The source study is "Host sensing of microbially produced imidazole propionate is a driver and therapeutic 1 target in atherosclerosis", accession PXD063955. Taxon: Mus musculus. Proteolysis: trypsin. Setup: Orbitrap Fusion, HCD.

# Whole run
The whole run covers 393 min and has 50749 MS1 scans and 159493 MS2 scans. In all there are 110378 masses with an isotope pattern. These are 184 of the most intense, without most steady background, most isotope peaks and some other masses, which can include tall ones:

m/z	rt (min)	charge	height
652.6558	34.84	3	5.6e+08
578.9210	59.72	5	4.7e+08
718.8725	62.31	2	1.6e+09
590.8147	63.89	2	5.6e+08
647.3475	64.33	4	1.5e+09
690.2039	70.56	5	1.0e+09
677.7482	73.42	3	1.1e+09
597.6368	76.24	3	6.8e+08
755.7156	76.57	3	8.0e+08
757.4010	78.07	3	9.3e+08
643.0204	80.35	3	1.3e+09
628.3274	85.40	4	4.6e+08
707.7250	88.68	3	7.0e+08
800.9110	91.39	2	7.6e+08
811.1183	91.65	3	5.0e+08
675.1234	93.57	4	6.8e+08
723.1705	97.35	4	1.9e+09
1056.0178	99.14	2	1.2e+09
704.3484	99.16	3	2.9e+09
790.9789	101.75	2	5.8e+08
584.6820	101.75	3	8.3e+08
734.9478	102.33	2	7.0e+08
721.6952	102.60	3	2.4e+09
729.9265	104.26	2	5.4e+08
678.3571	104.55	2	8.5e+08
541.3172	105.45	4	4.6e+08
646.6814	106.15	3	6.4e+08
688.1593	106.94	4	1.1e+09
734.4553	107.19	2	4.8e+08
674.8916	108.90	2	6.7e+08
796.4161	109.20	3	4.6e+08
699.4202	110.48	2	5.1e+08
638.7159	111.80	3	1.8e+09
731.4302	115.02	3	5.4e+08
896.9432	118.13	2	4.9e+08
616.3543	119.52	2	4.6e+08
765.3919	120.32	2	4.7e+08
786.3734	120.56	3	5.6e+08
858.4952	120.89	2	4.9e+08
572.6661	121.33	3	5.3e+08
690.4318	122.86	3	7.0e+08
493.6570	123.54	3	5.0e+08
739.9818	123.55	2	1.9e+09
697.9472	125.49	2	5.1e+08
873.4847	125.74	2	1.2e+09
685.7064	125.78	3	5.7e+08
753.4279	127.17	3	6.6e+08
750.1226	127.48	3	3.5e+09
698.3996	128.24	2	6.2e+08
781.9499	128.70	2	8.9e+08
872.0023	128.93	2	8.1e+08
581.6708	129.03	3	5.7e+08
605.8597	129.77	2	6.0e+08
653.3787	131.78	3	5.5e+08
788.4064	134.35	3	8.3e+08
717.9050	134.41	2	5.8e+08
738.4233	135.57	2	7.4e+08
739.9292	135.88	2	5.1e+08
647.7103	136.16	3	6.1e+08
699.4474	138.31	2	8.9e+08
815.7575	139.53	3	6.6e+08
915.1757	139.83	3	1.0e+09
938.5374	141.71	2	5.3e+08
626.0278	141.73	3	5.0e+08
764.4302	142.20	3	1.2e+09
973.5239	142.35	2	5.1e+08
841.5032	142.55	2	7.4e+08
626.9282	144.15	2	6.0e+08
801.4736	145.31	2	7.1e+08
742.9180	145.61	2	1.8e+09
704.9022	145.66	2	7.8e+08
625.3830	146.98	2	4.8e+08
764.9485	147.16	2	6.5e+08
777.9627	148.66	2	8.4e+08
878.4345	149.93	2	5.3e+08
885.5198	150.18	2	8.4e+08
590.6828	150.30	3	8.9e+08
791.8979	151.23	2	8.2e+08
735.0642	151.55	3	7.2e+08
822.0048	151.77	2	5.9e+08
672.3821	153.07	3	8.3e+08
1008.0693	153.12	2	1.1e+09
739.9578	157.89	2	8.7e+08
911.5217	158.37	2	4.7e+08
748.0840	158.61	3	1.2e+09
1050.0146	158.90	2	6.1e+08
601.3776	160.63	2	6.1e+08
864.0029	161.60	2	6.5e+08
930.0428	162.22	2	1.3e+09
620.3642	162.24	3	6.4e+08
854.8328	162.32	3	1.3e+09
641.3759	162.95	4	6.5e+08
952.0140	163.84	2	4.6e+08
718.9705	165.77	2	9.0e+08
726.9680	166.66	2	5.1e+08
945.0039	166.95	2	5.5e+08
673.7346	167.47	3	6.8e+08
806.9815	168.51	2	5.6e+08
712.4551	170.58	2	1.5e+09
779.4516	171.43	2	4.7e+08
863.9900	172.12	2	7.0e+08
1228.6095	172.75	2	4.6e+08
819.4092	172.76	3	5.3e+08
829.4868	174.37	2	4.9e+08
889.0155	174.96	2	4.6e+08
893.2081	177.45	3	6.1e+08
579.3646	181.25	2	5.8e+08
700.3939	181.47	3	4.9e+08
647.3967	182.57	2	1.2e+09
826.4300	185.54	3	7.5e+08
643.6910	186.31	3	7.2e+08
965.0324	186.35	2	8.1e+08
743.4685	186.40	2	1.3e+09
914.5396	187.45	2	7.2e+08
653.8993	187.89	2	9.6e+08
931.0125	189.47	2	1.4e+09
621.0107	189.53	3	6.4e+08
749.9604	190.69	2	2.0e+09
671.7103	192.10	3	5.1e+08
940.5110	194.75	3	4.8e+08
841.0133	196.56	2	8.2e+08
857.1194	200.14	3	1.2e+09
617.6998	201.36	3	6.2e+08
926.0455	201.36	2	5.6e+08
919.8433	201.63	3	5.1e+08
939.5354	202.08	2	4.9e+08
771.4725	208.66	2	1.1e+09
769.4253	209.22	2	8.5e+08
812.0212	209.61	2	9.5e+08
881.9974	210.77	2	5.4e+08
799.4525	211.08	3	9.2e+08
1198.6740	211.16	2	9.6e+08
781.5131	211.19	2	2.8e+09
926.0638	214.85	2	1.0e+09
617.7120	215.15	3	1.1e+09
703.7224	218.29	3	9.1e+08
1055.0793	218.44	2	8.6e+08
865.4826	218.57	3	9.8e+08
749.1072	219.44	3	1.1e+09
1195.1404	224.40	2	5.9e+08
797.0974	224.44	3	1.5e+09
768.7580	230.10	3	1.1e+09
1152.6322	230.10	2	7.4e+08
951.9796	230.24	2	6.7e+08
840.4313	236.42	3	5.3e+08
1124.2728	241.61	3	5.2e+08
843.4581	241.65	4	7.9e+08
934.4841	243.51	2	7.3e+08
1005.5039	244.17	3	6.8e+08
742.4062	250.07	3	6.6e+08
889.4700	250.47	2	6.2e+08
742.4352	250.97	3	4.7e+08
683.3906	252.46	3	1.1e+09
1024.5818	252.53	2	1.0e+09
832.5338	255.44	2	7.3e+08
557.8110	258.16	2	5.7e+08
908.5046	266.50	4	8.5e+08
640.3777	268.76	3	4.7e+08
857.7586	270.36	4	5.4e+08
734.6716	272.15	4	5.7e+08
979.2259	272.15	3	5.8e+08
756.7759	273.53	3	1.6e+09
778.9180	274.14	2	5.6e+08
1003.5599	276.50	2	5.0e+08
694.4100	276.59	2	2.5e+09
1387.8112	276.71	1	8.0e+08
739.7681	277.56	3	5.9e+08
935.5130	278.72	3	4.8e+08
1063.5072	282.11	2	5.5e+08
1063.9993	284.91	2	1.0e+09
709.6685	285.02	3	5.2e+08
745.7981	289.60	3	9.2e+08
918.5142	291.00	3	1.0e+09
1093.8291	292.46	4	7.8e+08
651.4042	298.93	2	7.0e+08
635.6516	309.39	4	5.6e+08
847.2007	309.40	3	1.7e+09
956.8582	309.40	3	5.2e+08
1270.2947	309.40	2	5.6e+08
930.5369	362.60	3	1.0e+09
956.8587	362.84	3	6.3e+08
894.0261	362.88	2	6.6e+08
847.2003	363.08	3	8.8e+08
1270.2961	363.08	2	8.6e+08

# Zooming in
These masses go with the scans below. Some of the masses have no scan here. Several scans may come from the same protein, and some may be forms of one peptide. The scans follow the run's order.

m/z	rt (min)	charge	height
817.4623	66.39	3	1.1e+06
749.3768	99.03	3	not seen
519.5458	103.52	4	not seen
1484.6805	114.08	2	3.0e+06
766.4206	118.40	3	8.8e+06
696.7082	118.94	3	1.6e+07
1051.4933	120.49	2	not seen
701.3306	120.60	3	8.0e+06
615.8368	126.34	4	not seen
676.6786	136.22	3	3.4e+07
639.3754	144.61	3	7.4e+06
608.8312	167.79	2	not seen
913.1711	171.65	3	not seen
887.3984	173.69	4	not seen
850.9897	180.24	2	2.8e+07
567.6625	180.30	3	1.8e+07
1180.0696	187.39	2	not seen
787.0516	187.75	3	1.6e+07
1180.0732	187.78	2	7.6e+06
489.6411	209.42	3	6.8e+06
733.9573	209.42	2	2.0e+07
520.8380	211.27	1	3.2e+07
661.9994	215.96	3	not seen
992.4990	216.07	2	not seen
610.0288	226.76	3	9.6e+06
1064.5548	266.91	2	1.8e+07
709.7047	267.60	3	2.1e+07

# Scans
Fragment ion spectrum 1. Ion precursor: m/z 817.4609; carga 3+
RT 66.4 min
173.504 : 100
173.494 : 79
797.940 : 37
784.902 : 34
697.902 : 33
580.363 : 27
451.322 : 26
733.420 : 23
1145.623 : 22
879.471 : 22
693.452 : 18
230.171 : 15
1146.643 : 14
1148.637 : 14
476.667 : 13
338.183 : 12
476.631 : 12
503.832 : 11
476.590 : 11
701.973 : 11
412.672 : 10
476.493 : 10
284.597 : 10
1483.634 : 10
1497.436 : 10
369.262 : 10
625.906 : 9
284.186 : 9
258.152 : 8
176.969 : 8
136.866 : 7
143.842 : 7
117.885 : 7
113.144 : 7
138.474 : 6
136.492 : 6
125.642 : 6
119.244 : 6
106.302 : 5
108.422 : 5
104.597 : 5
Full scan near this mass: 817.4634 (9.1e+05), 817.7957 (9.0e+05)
Fragment assignments:
y1 +K(+304.21) 451.322
y2 +E 580.363
y3 +I 693.452
b1 2+ +(+304.21)-K(+304.21) 369.262
b8 2+ 697.902
b9 2+ +A 733.420
b10 2+ +E 797.940
b11 2+ +Y 879.471
Candidate sequences:
  (+304.21)-K(+304.21)AAQNSGEAEYIEK(+304.21) - 0.95
Protein: Laminin subunit beta-1 (Lamb1, P02469)

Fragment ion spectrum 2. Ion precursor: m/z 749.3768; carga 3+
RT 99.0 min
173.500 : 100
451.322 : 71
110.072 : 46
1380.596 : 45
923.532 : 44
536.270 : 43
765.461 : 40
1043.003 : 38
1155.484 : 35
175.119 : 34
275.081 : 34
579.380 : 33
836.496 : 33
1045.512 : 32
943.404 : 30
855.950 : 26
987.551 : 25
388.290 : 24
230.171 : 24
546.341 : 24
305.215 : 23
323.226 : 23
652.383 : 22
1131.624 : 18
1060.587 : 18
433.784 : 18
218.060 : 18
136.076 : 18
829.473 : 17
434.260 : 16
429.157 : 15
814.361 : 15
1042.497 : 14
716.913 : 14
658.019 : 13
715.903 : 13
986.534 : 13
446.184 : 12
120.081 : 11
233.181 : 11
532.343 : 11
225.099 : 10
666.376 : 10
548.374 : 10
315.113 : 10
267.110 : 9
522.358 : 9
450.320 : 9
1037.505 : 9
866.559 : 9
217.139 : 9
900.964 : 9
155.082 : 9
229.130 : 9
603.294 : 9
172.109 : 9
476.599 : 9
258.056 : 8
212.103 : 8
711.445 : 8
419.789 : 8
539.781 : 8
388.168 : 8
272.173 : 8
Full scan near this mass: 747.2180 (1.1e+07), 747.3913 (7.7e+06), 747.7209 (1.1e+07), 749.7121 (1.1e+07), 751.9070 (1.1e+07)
Fragment assignments:
y1 +K(+304.21) 451.322
y2 +Q 579.380
y3 +W 765.461
y4 +A 836.496
y5 +S 923.532
y6 +H 1060.587
y7 +A 1131.624
y9 2+ +TV 666.376
y10 2+ +V 715.903
y13 2+ +GGL 829.473
y16 2+ +PGC(+57.02) 986.534
y16 3+ 658.019
b2 +C(+57.02)G 218.060
b3 +G 275.081
b5 +PG 429.157
internal GGP 212.103
internal PGC(+57.02) 315.113
internal C(+57.02)GGL 388.168
immonium H 110.072
tag ion 305.215
Candidate sequences:
  C(+57.02)GGPGC(+57.02)GGLVTVAHSAWQK(+304.21) - 0.99
Protein: Laminin subunit beta-1 (Lamb1, P02469)

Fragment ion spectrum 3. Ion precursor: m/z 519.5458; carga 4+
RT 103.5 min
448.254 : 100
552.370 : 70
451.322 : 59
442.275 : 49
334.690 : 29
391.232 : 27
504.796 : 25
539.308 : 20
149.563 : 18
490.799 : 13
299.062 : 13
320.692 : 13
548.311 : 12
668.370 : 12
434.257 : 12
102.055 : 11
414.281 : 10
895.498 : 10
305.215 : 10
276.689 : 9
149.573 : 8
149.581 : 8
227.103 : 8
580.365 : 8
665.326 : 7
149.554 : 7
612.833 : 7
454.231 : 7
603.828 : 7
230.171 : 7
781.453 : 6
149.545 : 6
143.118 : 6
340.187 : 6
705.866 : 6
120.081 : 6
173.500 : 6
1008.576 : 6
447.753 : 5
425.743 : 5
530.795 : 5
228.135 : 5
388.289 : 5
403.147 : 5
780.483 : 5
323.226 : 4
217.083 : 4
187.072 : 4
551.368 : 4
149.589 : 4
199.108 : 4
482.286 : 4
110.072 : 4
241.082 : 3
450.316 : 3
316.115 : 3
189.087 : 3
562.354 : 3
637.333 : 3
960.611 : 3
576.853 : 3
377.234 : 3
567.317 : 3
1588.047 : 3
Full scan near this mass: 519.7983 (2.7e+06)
Fragment assignments:
y1 +K(+304.21) 451.322
y2 +T 552.370
y2 2+ 276.689
b1 +(+304.21)-H 442.275
b3 +PE 668.370
b3 2+ 334.690
b4 +L 781.453
b4 2+ 391.232
b5 +N 895.498
b5 2+ 448.254
b6 +I 1008.576
b6 2+ 504.796
b7 2+ +S 548.311
b8 2+ +E 612.833
b10 2+ +EG 705.866
b7-H2O 2+ 539.308
b8-H2O 2+ 603.828
a1 414.281
internal EG 187.072
internal SE-CO 189.087
internal PE-CO 199.108
internal SE 217.083
internal PE 227.103
internal LN 228.135
internal EEG 316.115
internal PEL 340.187
internal SEEG 403.147
internal PELN 454.231
internal PELNI 567.317
immonium E 102.055
immonium H 110.072
tag ion 305.215
Candidate sequences:
  (+304.21)-HPELNISEEGITK(+304.21) - 0.99
Protein: Nucleolar transcription factor 1 (Ubtf, P25976)

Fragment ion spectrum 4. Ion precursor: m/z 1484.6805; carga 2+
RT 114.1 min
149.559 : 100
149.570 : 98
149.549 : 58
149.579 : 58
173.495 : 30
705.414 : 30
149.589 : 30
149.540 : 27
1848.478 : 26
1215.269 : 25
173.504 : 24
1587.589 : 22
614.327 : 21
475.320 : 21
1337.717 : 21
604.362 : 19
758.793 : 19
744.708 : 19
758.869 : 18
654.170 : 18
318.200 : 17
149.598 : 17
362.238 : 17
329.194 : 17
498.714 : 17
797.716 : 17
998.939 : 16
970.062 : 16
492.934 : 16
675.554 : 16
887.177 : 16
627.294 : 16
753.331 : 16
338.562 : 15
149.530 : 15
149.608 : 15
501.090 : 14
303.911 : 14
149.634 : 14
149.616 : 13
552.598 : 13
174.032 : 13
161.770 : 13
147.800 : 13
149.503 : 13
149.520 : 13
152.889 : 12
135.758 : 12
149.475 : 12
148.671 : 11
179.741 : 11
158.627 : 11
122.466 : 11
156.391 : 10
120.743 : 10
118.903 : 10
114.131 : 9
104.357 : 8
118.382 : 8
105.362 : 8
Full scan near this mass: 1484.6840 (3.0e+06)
Fragment assignments:
y3 +GPR 329.194
y6 +GVE 614.327
b1 +(+304.21)-G 362.238
b2 +I 475.320
b3 +E 604.362
b4 +T 705.414
Candidate sequences:
  (+304.21)-GIETPQC(+57.02)DQSTGQC(+57.02)VC(+57.02)VEGVEGPR at M+1 - 0.80
Protein: Laminin subunit beta-1 (Lamb1, P02469), if the peptide is right

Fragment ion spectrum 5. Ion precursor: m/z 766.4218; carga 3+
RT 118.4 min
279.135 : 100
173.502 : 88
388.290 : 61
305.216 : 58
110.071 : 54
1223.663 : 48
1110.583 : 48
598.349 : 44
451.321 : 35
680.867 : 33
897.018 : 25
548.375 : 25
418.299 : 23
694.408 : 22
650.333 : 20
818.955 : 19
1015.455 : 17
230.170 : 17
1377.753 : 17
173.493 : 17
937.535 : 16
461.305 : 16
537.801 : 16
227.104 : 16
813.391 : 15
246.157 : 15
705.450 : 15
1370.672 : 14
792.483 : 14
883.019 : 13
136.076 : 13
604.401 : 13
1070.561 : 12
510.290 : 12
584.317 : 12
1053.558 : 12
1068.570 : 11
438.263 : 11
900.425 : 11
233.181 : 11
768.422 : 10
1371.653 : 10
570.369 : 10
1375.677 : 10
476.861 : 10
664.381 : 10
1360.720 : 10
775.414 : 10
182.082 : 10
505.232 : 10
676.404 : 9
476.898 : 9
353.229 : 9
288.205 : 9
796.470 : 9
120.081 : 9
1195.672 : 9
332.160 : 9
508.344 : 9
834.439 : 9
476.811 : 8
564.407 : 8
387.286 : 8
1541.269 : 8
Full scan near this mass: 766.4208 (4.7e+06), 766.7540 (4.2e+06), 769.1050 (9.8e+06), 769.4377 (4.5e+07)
Fragment assignments:
y1 +Y 182.082
y2 +P 279.135
y4 +PE 505.232
y5 +K(+304.21) 937.535
y6 2+ +H 537.801
b1 +(+304.21)-L 418.299
b3 +SV 604.401
b4 +T 705.450
b5 +S 792.483
b7 +TC(+57.02) 1053.558
b8 +G 1110.583
b9 +L 1223.663
b10 +H 1360.720
b10 2+ 680.867
b11 2+ +K(+304.21) 897.018
a9 1195.672
internal HK(+304.21)PE 796.470
immonium H 110.071
immonium Y 136.076
tag ion 305.216
Candidate sequences:
  (+304.21)-LSVTSTC(+57.02)GLHK(+304.21)PEPY - 0.99
Protein: Laminin subunit beta-1 (Lamb1, P02469)

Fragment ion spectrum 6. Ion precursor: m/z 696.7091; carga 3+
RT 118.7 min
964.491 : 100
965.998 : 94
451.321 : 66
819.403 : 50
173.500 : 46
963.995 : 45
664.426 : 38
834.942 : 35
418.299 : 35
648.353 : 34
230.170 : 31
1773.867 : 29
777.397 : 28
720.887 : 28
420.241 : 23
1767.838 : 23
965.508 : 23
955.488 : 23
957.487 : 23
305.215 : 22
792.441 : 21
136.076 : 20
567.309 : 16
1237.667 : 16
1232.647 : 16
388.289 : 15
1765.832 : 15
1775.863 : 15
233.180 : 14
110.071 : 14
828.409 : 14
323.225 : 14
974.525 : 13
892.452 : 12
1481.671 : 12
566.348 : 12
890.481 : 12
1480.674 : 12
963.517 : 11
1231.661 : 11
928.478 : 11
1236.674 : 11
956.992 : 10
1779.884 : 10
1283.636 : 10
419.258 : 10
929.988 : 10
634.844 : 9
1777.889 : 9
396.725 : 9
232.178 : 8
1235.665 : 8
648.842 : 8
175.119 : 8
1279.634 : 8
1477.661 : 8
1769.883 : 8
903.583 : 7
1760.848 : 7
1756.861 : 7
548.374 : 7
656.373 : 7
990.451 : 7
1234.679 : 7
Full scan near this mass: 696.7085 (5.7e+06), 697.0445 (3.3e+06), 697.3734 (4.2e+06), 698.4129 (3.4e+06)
Fragment assignments:
y1 +K(+304.21) 451.321
y2 +D 566.348
y4 +PE 792.441
y4 2+ 396.725
y9 2+ 720.887
y11 2+ +LD 834.942
b1 +(+304.21)-D 420.241
b3 +LD 648.353
b4 +E 777.397
b5 +L 890.481
b7 2+ +SR 567.309
b8 2+ +Y 648.842
b11 2+ +PED 819.403
immonium Y 136.076
tag ion 305.215
Candidate sequences:
  (+304.21)-DLDELSRYPEDK(+304.21) - 0.99
Protein: Matrin-3 (Matr3, Q8K310)

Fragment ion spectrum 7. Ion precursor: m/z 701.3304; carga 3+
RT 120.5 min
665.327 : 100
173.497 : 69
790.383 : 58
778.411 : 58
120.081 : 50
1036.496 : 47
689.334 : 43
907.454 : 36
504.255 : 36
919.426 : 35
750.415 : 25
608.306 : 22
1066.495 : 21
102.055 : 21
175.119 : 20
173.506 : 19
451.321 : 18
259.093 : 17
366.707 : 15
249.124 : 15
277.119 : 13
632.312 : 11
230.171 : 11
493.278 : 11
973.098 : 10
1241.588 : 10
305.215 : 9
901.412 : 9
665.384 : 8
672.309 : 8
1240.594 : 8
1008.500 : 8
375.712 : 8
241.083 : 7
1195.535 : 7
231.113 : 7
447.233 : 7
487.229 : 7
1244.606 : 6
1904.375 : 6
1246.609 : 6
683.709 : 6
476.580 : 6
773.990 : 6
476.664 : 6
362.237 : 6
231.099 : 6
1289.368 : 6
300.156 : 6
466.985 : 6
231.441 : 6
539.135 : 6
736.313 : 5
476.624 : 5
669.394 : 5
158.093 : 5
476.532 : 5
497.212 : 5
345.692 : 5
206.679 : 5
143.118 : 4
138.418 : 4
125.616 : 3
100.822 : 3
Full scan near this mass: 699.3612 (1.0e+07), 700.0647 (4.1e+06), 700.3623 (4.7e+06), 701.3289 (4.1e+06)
Fragment assignments:
y1 +R 175.119
y4 +GSQ 447.233
y5 +G 504.255
y6 +Q 632.312
y7 +G 689.334
y8 +T 790.383
y9 +E 919.426
y10 +F 1066.495
y11 +E 1195.535
b1 +(+304.21)-G 362.237
b2 +M 493.278
b3 +D 608.306
b4 +G 665.327
b5 +I 778.411
b6 +E 907.454
b7 +E 1036.496
y1-NH3 158.093
y5-NH3 487.229
y7-NH3 672.309
y9-H2O 901.412
a5 750.415
a7 1008.500
internal ET 231.099
internal EE-H2O 241.083
internal EF-CO 249.124
internal EE 259.093
internal EF 277.119
internal GIE 300.156
immonium E 102.055
immonium F 120.081
tag ion 305.215
Candidate sequences:
  (+304.21)-GMDGIEEFETGQGGSQR - 0.99
Protein: Condensin complex subunit 1 (Ncapd2, Q8K2Z4)

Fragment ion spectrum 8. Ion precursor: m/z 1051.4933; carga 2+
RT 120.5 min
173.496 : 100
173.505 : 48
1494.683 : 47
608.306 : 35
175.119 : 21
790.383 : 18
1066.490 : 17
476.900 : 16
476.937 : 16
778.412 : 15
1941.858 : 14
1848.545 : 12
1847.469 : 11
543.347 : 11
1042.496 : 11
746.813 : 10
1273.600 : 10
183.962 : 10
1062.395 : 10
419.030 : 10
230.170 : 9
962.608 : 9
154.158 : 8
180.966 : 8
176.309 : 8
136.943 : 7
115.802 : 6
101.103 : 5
The same neutral mass as scan 7, at another charge and at about the same time. Shared peaks include scan 7's b3, b5, y1, y8 and y10.
Fragment assignments:
y1 +R 175.119
y8 790.383
y10 +FE 1066.490
y14 1494.683
b3 +(+304.21)-GMD 608.306
b5 +GI 778.412
precursor-H2O 2+ 1042.496
Candidate sequences:
  (+304.21)-GMDGIEEFETGQGGSQR - 0.90
Protein: Condensin complex subunit 1 (Ncapd2, Q8K2Z4)

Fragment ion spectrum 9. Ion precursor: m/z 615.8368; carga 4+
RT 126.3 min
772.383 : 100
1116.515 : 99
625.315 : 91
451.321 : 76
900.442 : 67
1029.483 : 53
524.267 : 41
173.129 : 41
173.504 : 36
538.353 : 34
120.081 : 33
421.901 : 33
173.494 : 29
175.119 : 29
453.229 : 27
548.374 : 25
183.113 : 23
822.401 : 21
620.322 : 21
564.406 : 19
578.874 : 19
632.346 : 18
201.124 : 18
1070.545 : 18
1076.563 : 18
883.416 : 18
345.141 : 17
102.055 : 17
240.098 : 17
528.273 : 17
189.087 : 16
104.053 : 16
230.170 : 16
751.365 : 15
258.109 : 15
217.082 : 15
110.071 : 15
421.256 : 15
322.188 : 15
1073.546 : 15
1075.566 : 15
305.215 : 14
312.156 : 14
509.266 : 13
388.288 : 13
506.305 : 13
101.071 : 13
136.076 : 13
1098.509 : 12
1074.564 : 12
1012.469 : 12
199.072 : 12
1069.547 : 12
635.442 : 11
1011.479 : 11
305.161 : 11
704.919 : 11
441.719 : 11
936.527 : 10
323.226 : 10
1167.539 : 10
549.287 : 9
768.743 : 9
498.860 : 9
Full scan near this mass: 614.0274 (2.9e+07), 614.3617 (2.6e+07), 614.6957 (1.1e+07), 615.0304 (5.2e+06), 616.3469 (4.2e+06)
Fragment assignments:
y1 +K(+304.21) 451.321
y3 2+ +LK(+304.21) 498.860
y4 2+ +C(+57.02) 578.874
y6 2+ +DH 704.919
b2 +(+304.21)-ED 549.287
b3 +A 620.322
b4 +M 751.365
b5 +A 822.401
b8 +MVD 1167.539
immonium E 102.055
immonium M 104.053
immonium H 110.071
tag ion 305.215
Candidate sequences:
  (+304.21)-EDAMAMVDHC(+57.02)LK(+304.21)K(+304.21) - 0.90
Protein: Matrin-3 (Matr3, Q8K310)

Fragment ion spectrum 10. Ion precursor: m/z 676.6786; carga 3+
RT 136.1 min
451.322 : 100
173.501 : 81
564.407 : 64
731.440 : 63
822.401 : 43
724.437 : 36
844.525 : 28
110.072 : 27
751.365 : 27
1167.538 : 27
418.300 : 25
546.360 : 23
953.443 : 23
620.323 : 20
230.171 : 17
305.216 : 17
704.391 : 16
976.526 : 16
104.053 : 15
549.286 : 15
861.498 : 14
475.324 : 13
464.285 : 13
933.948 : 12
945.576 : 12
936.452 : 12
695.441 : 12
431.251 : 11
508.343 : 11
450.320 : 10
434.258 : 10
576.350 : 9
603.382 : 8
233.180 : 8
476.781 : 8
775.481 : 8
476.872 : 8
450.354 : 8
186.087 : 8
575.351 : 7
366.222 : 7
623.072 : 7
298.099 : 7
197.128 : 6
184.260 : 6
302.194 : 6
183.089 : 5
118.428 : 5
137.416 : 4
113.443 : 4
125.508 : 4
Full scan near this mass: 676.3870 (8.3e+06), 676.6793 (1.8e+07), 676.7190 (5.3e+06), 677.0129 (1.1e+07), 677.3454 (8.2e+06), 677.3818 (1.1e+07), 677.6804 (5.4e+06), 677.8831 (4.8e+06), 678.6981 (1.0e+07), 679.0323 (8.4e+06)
Compared with scan 9, this peptide measures about 432.30 Da lighter. Recurring here: that scan's b2, b3, b4, b5, b8 and y1.
Fragment assignments:
y1 +K(+304.21) 451.322
y2 +L 564.407
y3 +C(+57.02) 724.437
y4 +H 861.498
y4 2+ 431.251
y5 +D 976.526
b1 +(+304.21)-E 434.258
b2 +D 549.286
b3 +A 620.323
b4 +M 751.365
b5 +A 822.401
b6 +M 953.443
b8 +VD 1167.538
internal HC(+57.02) 298.099
immonium M 104.053
immonium H 110.072
tag ion 305.216
Candidate sequences:
  (+304.21)-EDAMAMVDHC(+57.02)LK(+304.21) - 0.99
Protein: Matrin-3 (Matr3, Q8K310)

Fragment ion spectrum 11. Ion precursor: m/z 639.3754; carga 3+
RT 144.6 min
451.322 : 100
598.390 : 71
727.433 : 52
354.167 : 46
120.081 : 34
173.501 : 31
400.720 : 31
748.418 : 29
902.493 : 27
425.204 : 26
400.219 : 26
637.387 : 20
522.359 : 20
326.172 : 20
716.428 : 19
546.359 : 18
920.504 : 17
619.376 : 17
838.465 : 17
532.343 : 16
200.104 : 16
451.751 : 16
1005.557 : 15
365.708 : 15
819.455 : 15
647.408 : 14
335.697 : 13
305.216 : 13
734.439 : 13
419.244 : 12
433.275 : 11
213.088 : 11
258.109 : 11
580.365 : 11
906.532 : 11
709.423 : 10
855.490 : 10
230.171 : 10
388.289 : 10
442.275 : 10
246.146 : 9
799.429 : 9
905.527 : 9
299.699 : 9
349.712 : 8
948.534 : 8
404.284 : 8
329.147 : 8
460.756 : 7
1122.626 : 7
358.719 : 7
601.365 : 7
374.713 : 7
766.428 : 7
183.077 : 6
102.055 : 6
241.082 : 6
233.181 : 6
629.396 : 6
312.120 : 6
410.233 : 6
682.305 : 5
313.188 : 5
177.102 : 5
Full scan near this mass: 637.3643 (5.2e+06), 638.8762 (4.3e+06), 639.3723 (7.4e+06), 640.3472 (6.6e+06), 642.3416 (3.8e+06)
Fragment assignments:
y1 +K(+304.21) 451.322
y2 +E 580.365
y5 +PDI 905.527
b1 +(+304.21)-H 442.275
b3 2+ +ID 335.697
b4 +E 799.429
b4 2+ 400.219
immonium E 102.055
tag ion 305.216
Candidate sequences:
  (+304.21)-HIDEIVPDIEK(+304.21) - 0.90
Protein: Interferon-induced very large GTPase 1 (Gvin1, Q80SU7)

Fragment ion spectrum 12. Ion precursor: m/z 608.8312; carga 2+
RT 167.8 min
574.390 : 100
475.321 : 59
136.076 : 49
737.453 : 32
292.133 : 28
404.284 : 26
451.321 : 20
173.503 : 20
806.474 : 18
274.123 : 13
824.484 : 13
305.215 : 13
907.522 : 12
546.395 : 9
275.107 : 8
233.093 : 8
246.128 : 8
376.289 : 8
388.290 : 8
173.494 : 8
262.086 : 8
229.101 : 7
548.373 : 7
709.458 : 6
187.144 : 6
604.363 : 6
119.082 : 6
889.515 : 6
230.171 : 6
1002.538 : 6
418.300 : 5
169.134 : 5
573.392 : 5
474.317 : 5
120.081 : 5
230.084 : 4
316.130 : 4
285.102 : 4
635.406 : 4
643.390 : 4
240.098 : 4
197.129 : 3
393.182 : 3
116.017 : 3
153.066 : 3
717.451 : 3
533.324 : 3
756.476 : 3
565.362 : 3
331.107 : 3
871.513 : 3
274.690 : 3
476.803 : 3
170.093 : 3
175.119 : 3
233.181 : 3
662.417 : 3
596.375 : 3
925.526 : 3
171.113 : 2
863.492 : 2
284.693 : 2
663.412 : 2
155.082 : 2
Fragment assignments:
y2 +C(+57.02)L 292.133
y3 +T 393.182
b1 +(+304.21)-V 404.284
b2 +A 475.321
b3 +V 574.390
b4 +Y 737.453
b5 +S 824.484
b6 +T 925.526
y2-H2O 274.123
b5-H2O 806.474
b6-H2O 907.522
a1 376.289
a3 546.395
a4 709.458
internal AV 171.113
internal TC(+57.02) 262.086
immonium Y 136.076
tag ion 305.215
Candidate sequences:
  (+304.21)-VAVYSTC(+57.02)L - 0.99
Protein: Laminin subunit beta-1 (Lamb1, P02469)

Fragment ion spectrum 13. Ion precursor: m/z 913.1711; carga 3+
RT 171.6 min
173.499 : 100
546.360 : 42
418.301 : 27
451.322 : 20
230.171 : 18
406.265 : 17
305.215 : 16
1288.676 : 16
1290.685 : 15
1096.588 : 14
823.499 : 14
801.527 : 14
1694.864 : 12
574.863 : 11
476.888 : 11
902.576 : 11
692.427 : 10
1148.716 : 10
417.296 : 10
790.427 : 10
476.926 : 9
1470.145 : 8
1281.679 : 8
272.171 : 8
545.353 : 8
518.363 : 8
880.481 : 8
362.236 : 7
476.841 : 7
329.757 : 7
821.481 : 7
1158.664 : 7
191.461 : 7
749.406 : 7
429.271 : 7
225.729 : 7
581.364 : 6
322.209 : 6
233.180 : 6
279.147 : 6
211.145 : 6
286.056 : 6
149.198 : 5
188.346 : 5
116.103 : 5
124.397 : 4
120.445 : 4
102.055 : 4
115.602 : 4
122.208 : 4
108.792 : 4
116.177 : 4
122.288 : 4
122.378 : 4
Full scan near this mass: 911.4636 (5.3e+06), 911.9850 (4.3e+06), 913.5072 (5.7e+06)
Fragment assignments:
y2 +PR 272.171
y4 +PK(+304.21) 801.527
y5 +T 902.576
y7 +FV 1148.716
y7 2+ 574.863
y11 2+ 790.427
y12 +D 1694.864
y17 2+ 1096.588
b1 +(+304.21)-L 418.301
b2 +Q 546.360
b8 1158.664
a2 518.363
tag ion 305.215
Candidate sequences:
  (+304.21)-LQPLTSVDSDNDFVTPK(+304.21)PR - 0.90
Protein: Condensin complex subunit 1 (Ncapd2, Q8K2Z4)

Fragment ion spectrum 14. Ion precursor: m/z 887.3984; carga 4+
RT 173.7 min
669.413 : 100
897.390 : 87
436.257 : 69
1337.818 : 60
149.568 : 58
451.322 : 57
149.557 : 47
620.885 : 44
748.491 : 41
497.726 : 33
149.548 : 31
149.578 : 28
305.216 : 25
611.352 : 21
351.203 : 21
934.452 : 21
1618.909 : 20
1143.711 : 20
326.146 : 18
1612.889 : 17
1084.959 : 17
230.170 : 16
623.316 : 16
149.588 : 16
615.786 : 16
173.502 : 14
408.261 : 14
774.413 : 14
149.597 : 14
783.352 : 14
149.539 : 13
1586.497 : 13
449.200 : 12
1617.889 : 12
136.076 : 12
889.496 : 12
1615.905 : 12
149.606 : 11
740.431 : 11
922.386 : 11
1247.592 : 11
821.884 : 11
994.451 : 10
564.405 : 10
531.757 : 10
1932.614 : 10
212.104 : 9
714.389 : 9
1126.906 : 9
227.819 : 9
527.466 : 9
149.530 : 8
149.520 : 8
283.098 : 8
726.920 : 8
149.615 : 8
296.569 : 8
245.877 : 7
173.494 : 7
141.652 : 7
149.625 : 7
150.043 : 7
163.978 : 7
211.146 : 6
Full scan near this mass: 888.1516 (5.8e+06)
Fragment assignments:
y1 +K(+304.21) 451.322
y2 +C(+57.02) 611.352
y3 +Y 774.413
y4 +C(+57.02) 934.452
y12 2+ 922.386
y16 2+ 1084.959
b3 +(+304.21)-SC(+57.02)A 623.316
b4 +C(+57.02) 783.352
b5 +N 897.390
b6 +P 994.451
b9-H2O 1247.592
internal PGG 212.104
internal PGGN 326.146
immonium Y 136.076
tag ion 305.216
Candidate sequences:
  (+304.21)-SC(+57.02)AC(+57.02)NPLGTIPGGNPC(+57.02)DSETGYC(+57.02)YC(+57.02)K(+304.21) - 0.90
Protein: Laminin subunit beta-1 (Lamb1, P02469)

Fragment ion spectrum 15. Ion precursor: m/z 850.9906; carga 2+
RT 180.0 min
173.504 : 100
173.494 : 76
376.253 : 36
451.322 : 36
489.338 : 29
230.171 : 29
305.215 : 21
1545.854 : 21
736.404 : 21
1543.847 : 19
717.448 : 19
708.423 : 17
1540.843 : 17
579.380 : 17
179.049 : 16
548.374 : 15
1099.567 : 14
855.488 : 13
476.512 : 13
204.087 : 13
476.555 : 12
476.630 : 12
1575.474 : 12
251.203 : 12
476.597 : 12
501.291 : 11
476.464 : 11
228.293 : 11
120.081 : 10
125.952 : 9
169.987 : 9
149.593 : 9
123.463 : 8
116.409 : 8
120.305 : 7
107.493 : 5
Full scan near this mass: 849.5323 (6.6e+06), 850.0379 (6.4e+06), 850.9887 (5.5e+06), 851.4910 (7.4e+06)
Fragment assignments:
y1 +K(+304.21) 451.322
y2 +Q 579.380
y3 +E 708.423
y4 +F 855.488
y6 +DE 1099.567
b1 +(+304.21)-A 376.253
b2 +I 489.338
b4 +ID 717.448
immonium F 120.081
tag ion 305.215
Candidate sequences:
  (+304.21)-AIIDEFEQK(+304.21) - 0.99
Protein: Condensin complex subunit 1 (Ncapd2, Q8K2Z4)

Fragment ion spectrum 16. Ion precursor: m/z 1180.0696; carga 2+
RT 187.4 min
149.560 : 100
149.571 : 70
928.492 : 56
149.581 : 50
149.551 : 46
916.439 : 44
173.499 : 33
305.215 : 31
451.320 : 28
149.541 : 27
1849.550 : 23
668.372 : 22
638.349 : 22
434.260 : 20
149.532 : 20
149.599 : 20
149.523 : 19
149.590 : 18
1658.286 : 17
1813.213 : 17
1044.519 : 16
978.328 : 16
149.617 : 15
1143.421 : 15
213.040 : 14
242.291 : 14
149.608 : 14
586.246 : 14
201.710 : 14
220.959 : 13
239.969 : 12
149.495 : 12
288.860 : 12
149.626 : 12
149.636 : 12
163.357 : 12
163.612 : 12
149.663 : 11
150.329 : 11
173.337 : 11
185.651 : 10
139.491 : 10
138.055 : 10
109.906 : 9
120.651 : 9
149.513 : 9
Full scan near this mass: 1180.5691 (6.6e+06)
Fragment assignments:
y1 +K(+304.21) 451.320
y3 +GC(+57.02) 668.372
y5 +PY 928.492
b1 +(+304.21)-E 434.260
b3 +GF 638.349
b5 +YD 916.439
tag ion 305.215
Candidate sequences:
  (+304.21)-EGFYDLSAEDPYGC(+57.02)K(+304.21) - 0.90
Protein: Laminin subunit beta-1 (Lamb1, P02469)

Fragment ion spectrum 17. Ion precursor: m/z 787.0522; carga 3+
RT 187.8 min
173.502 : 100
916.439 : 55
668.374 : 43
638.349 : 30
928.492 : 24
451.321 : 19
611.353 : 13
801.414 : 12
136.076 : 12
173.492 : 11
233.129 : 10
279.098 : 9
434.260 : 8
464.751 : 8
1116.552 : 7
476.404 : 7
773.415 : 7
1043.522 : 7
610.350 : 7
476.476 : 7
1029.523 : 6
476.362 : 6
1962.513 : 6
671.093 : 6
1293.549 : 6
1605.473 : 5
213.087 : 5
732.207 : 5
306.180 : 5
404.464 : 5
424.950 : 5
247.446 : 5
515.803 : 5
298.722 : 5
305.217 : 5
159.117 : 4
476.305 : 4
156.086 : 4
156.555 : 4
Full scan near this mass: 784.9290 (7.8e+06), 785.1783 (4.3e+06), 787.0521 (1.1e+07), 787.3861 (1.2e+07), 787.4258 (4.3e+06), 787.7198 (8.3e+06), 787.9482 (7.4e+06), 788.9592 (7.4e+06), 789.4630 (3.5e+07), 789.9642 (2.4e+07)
Same neutral mass as scan 16, in a different charge state and at about the same time. Shared peaks include that scan's b1, b3, b5, y1, y3 and y5.
Fragment assignments:
y1 +K(+304.21) 451.321
y2 +C(+57.02) 611.353
y2 2+ 306.180
y3 +G 668.374
y5 +PY 928.492
y5 2+ 464.751
y6 +D 1043.522
b1 +(+304.21)-E 434.260
b3 +GF 638.349
b4 +Y 801.414
b5 +D 916.439
b6 +L 1029.523
b7 +S 1116.552
a3 610.350
a4 773.415
internal DP 213.087
internal YD 279.098
immonium Y 136.076
tag ion 305.217
Candidate sequences:
  (+304.21)-EGFYDLSAEDPYGC(+57.02)K(+304.21) - 0.99
Protein: Laminin subunit beta-1 (Lamb1, P02469)

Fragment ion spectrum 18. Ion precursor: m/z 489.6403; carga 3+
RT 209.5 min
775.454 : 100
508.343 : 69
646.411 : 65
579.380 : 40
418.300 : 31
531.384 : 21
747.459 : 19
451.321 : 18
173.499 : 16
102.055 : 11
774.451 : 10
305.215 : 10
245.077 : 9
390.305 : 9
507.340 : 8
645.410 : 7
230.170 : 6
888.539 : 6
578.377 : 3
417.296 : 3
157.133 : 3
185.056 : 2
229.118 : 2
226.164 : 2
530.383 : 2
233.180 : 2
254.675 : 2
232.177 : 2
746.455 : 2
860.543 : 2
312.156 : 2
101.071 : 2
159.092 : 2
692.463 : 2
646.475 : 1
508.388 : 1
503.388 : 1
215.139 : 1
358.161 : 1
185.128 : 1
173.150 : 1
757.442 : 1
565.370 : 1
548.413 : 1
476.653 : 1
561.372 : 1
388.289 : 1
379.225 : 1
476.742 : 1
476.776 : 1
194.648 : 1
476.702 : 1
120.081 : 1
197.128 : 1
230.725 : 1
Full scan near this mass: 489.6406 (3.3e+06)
Fragment assignments:
y1 +K(+304.21) 451.321
y1 2+ 226.164
y2 +G 508.343
y2 2+ 254.675
y3 +A 579.380
y4 +L 692.463
b1 +(+304.21)-L 418.300
b2 +L 531.384
b3 +D 646.411
b4 +E 775.454
b5 +L 888.539
y3-H2O 561.372
b4-H2O 757.442
a1 390.305
a2 503.388
a4 747.459
a5 860.543
internal LA-CO 157.133
internal LA 185.128
internal LD 229.118
internal DE 245.077
internal LDE 358.161
immonium E 102.055
tag ion 305.215
Candidate sequences:
  (+304.21)-LLDELAGK(+304.21) - 0.99
Protein: Laminin subunit beta-1 (Lamb1, P02469)

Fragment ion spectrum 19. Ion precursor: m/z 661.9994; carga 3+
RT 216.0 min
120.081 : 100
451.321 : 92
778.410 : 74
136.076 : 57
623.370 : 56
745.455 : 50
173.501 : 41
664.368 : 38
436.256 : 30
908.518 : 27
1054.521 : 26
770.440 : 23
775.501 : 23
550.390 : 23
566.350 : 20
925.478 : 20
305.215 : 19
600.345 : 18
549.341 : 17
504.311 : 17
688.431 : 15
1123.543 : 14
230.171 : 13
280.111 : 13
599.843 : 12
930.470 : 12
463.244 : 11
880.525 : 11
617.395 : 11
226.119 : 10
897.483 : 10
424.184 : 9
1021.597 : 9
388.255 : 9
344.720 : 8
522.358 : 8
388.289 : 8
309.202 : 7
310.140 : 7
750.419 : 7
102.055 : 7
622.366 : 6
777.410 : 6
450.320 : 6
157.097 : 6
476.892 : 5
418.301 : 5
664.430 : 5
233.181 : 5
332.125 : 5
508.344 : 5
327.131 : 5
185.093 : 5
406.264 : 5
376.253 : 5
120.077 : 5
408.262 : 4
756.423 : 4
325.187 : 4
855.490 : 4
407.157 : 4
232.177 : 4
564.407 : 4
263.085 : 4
Fragment assignments:
y1 +K(+304.21) 451.321
y2 +D 566.350
y3 +G 623.370
y4 +F 770.440
y5 +C(+57.02) 930.470
b1 +(+304.21)-M 436.256
b2 +L 549.341
b3 +D 664.368
b4 +N 778.410
b5 +F 925.478
b6 +E 1054.521
a1 408.262
a4 750.419
a5 897.483
immonium E 102.055
immonium F 120.081
tag ion 305.215
Candidate sequences:
  (+304.21)-MLDNFEC(+57.02)FGDK(+304.21) - 0.99
Protein: Condensin complex subunit 1 (Ncapd2, Q8K2Z4)

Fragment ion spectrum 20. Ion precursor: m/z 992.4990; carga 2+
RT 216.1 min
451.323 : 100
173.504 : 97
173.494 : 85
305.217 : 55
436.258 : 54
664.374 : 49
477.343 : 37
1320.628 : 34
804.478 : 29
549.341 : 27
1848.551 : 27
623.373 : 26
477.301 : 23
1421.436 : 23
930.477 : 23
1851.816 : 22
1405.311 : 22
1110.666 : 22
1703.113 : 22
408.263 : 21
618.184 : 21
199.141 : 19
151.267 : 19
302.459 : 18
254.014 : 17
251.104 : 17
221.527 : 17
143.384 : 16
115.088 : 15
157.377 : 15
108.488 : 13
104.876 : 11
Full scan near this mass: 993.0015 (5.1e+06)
Same neutral mass as scan 19, in a different charge state and at about the same time. The peaks in common include scan 19's b1, b2, b3, y1, y3 and y5.
Fragment assignments:
y1 +K(+304.21) 451.323
y3 +GD 623.373
y5 +C(+57.02)F 930.477
y8 +NFE 1320.628
b1 +(+304.21)-M 436.258
b2 +L 549.341
b3 +D 664.374
a1 408.263
tag ion 305.217
Candidate sequences:
  (+304.21)-MLDNFEC(+57.02)FGDK(+304.21) - 0.90
Protein: Condensin complex subunit 1 (Ncapd2, Q8K2Z4)

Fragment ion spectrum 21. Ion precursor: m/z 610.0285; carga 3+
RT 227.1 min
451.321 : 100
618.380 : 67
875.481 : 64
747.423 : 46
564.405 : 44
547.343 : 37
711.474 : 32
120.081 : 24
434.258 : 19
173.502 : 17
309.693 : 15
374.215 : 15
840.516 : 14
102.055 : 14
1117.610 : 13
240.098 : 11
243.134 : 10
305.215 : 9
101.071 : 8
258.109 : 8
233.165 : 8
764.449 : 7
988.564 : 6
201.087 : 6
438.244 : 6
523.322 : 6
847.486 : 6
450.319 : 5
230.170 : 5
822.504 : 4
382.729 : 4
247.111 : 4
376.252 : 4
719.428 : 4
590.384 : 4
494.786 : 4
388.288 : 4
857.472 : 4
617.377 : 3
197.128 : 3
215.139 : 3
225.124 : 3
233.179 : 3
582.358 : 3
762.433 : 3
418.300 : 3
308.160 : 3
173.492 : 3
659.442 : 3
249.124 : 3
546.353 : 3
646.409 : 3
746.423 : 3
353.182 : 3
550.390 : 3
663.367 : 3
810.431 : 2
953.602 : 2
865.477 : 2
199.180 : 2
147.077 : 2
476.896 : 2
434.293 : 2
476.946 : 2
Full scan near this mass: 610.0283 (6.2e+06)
Fragment assignments:
y1 +K(+304.21) 451.321
y2 +I 564.405
y3 +F 711.474
y4 +E 840.516
y5 +L 953.602
b1 +(+304.21)-E 434.258
b2 +L 547.343
b3 +A 618.380
b4 +E 747.423
b5 +Q 875.481
b6 +L 988.564
b7 +E 1117.610
y1-NH3 434.293
y4-H2O 822.504
b5-H2O 857.472
a3 590.384
a4 719.428
a5 847.486
internal AE 201.087
internal LE-CO 215.139
internal LE-H2O 225.124
internal EQ-H2O 240.098
internal LE 243.134
internal EQ 258.109
immonium Q 101.071
immonium E 102.055
immonium F 120.081
tag ion 305.215
Candidate sequences:
  (+304.21)-ELAEQLEFIK(+304.21) - 0.99
Protein: Laminin subunit beta-1 (Lamb1, P02469)

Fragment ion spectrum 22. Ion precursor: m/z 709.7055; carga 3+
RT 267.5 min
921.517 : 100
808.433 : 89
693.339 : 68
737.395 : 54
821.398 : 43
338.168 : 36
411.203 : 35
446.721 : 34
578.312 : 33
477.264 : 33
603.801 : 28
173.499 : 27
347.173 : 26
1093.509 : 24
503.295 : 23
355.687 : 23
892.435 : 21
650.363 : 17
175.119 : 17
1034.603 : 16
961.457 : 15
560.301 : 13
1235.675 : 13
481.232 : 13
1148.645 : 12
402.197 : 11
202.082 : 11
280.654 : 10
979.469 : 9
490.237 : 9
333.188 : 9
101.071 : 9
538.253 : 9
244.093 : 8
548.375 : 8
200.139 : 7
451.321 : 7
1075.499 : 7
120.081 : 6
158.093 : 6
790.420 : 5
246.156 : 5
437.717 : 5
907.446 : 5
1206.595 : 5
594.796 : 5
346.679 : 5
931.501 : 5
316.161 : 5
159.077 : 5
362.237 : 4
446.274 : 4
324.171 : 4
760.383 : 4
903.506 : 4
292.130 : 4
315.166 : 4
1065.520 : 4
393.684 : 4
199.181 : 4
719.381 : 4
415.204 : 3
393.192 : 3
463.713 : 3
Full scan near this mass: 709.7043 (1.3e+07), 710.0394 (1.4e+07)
Fragment assignments:
y1 +R 175.119
y2 +A 246.156
y3 +S 333.188
y4 +L 446.274
y5 +G 503.295
y6 +F 650.363
y7 +S 737.395
y8 +A 808.433
y9 +L 921.517
y10 +I 1034.603
y11 +N 1148.645
y12 +S 1235.675
b1 +(+304.21)-G 362.237
b2 +D 477.264
b3 +T 578.312
b4 +D 693.339
b5 +Q 821.398
b6 +A 892.435
b7 +S 979.469
b8 +N 1093.509
b9 +I 1206.595
y1-NH3 158.093
y3-NH3 316.161
y7-H2O 719.381
y8-H2O 790.420
y9-H2O 903.506
b3-H2O 560.301
b7-H2O 961.457
b8-H2O 1075.499
a8 1065.520
internal AS 159.077
internal SN 202.082
internal DQ 244.093
internal SFG 292.130
internal SNI 315.166
immonium Q 101.071
immonium F 120.081
Candidate sequences:
  (+304.21)-GDTDQASNILASFGLSAR - 0.99
Protein: Matrin-3 (Matr3, Q8K310)

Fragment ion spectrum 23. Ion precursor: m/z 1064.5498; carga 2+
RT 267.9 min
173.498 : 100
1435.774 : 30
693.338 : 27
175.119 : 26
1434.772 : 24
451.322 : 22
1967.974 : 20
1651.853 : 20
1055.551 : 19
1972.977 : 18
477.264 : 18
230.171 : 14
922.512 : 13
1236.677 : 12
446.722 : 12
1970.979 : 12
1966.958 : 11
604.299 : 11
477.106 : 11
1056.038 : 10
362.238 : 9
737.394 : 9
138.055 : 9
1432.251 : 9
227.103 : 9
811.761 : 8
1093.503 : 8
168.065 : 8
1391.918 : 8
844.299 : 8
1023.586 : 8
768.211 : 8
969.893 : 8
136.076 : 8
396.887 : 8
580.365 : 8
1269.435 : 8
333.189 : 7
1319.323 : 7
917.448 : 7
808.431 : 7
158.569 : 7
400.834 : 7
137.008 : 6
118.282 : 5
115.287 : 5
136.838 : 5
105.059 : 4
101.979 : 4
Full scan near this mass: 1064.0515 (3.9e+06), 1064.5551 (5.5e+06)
Fragment assignments:
y1 +R 175.119
y3 +SA 333.189
y7 737.394
y8 +A 808.431
y14 1434.772
b1 +(+304.21)-G 362.238
b2 +D 477.264
b4 +TD 693.338
b8 1093.503
precursor-NH3 2+ 1055.551
y14 13C 1435.774
Candidate sequences:
  (+304.21)-GDTDQASNILASFGLSAR at M+1 - 0.40
  (+304.21)-GDTDQASN(+0.98)ILASFGLSAR - 0.15
A deamidated peptide is hard to tell from a heavier isotope of the unmodified one.
Protein: Matrin-3 (Matr3, Q8K310), if the peptide is right

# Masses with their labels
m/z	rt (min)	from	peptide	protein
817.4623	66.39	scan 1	(+304.21)-K(+304.21)AAQNSGEAEYIEK(+304.21)	Lamb1
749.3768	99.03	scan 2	C(+57.02)GGPGC(+57.02)GGLVTVAHSAWQK(+304.21)	Lamb1
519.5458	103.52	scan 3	(+304.21)-HPELNISEEGITK(+304.21)	Ubtf
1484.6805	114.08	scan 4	(+304.21)-GIETPQC(+57.02)DQSTGQC(+57.02)VC(+57.02)VEGVEGPR at M+1 (uncertain)	Lamb1, if the peptide is right
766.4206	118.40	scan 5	(+304.21)-LSVTSTC(+57.02)GLHK(+304.21)PEPY	Lamb1
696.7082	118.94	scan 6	(+304.21)-DLDELSRYPEDK(+304.21)	Matr3
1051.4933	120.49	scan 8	(+304.21)-GMDGIEEFETGQGGSQR	Ncapd2
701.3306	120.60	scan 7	(+304.21)-GMDGIEEFETGQGGSQR	Ncapd2
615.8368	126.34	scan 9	(+304.21)-EDAMAMVDHC(+57.02)LK(+304.21)K(+304.21)	Matr3
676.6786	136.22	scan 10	(+304.21)-EDAMAMVDHC(+57.02)LK(+304.21)	Matr3
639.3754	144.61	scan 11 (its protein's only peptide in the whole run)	(+304.21)-HIDEIVPDIEK(+304.21)	Gvin1 (rests on one peptide)
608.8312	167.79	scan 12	(+304.21)-VAVYSTC(+57.02)L	Lamb1
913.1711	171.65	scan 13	(+304.21)-LQPLTSVDSDNDFVTPK(+304.21)PR	Ncapd2
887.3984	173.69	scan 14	(+304.21)-SC(+57.02)AC(+57.02)NPLGTIPGGNPC(+57.02)DSETGYC(+57.02)YC(+57.02)K(+304.21)	Lamb1
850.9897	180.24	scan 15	(+304.21)-AIIDEFEQK(+304.21)	Ncapd2
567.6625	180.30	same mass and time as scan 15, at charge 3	(+304.21)-AIIDEFEQK(+304.21)	Ncapd2
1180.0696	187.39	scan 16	(+304.21)-EGFYDLSAEDPYGC(+57.02)K(+304.21)	Lamb1
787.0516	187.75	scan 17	(+304.21)-EGFYDLSAEDPYGC(+57.02)K(+304.21)	Lamb1
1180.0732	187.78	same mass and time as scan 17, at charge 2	(+304.21)-EGFYDLSAEDPYGC(+57.02)K(+304.21)	Lamb1
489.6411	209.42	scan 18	(+304.21)-LLDELAGK(+304.21)	Lamb1
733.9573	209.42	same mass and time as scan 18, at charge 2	(+304.21)-LLDELAGK(+304.21)	Lamb1
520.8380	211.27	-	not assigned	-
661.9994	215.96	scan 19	(+304.21)-MLDNFEC(+57.02)FGDK(+304.21)	Ncapd2
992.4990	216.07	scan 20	(+304.21)-MLDNFEC(+57.02)FGDK(+304.21)	Ncapd2
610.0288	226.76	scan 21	(+304.21)-ELAEQLEFIK(+304.21)	Lamb1
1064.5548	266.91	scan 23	(+304.21)-GDTDQASNILASFGLSAR at M+1 (only a guess)	Matr3, if the peptide is right
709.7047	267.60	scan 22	(+304.21)-GDTDQASNILASFGLSAR	Matr3

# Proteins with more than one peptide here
- Scans 1, 2, 5, 12, 14, 16, 17, 18 and 21: 8 peptides of Laminin subunit beta-1 (Lamb1, P02469). These scans cover residues 50-64, 442-482, 1301-1310, 1377-1384, 1425-1443, 1661-1674 and 1779-1786 of its 1786 residues. Scan 4 may belong here too.
- Scans 6, 9, 10 and 22: 4 peptides of Matrin-3 (Matr3, Q8K310). These scans cover residues 103-132 and 543-555 of its 846 residues. Scan 23 may belong here too.
- Scans 7, 8, 13, 15, 19 and 20: 4 peptides of Condensin complex subunit 1 (Ncapd2, Q8K2Z4). These scans cover residues 1233-1243, 1270-1278, 1286-1302 and 1315-1333 of its 1392 residues.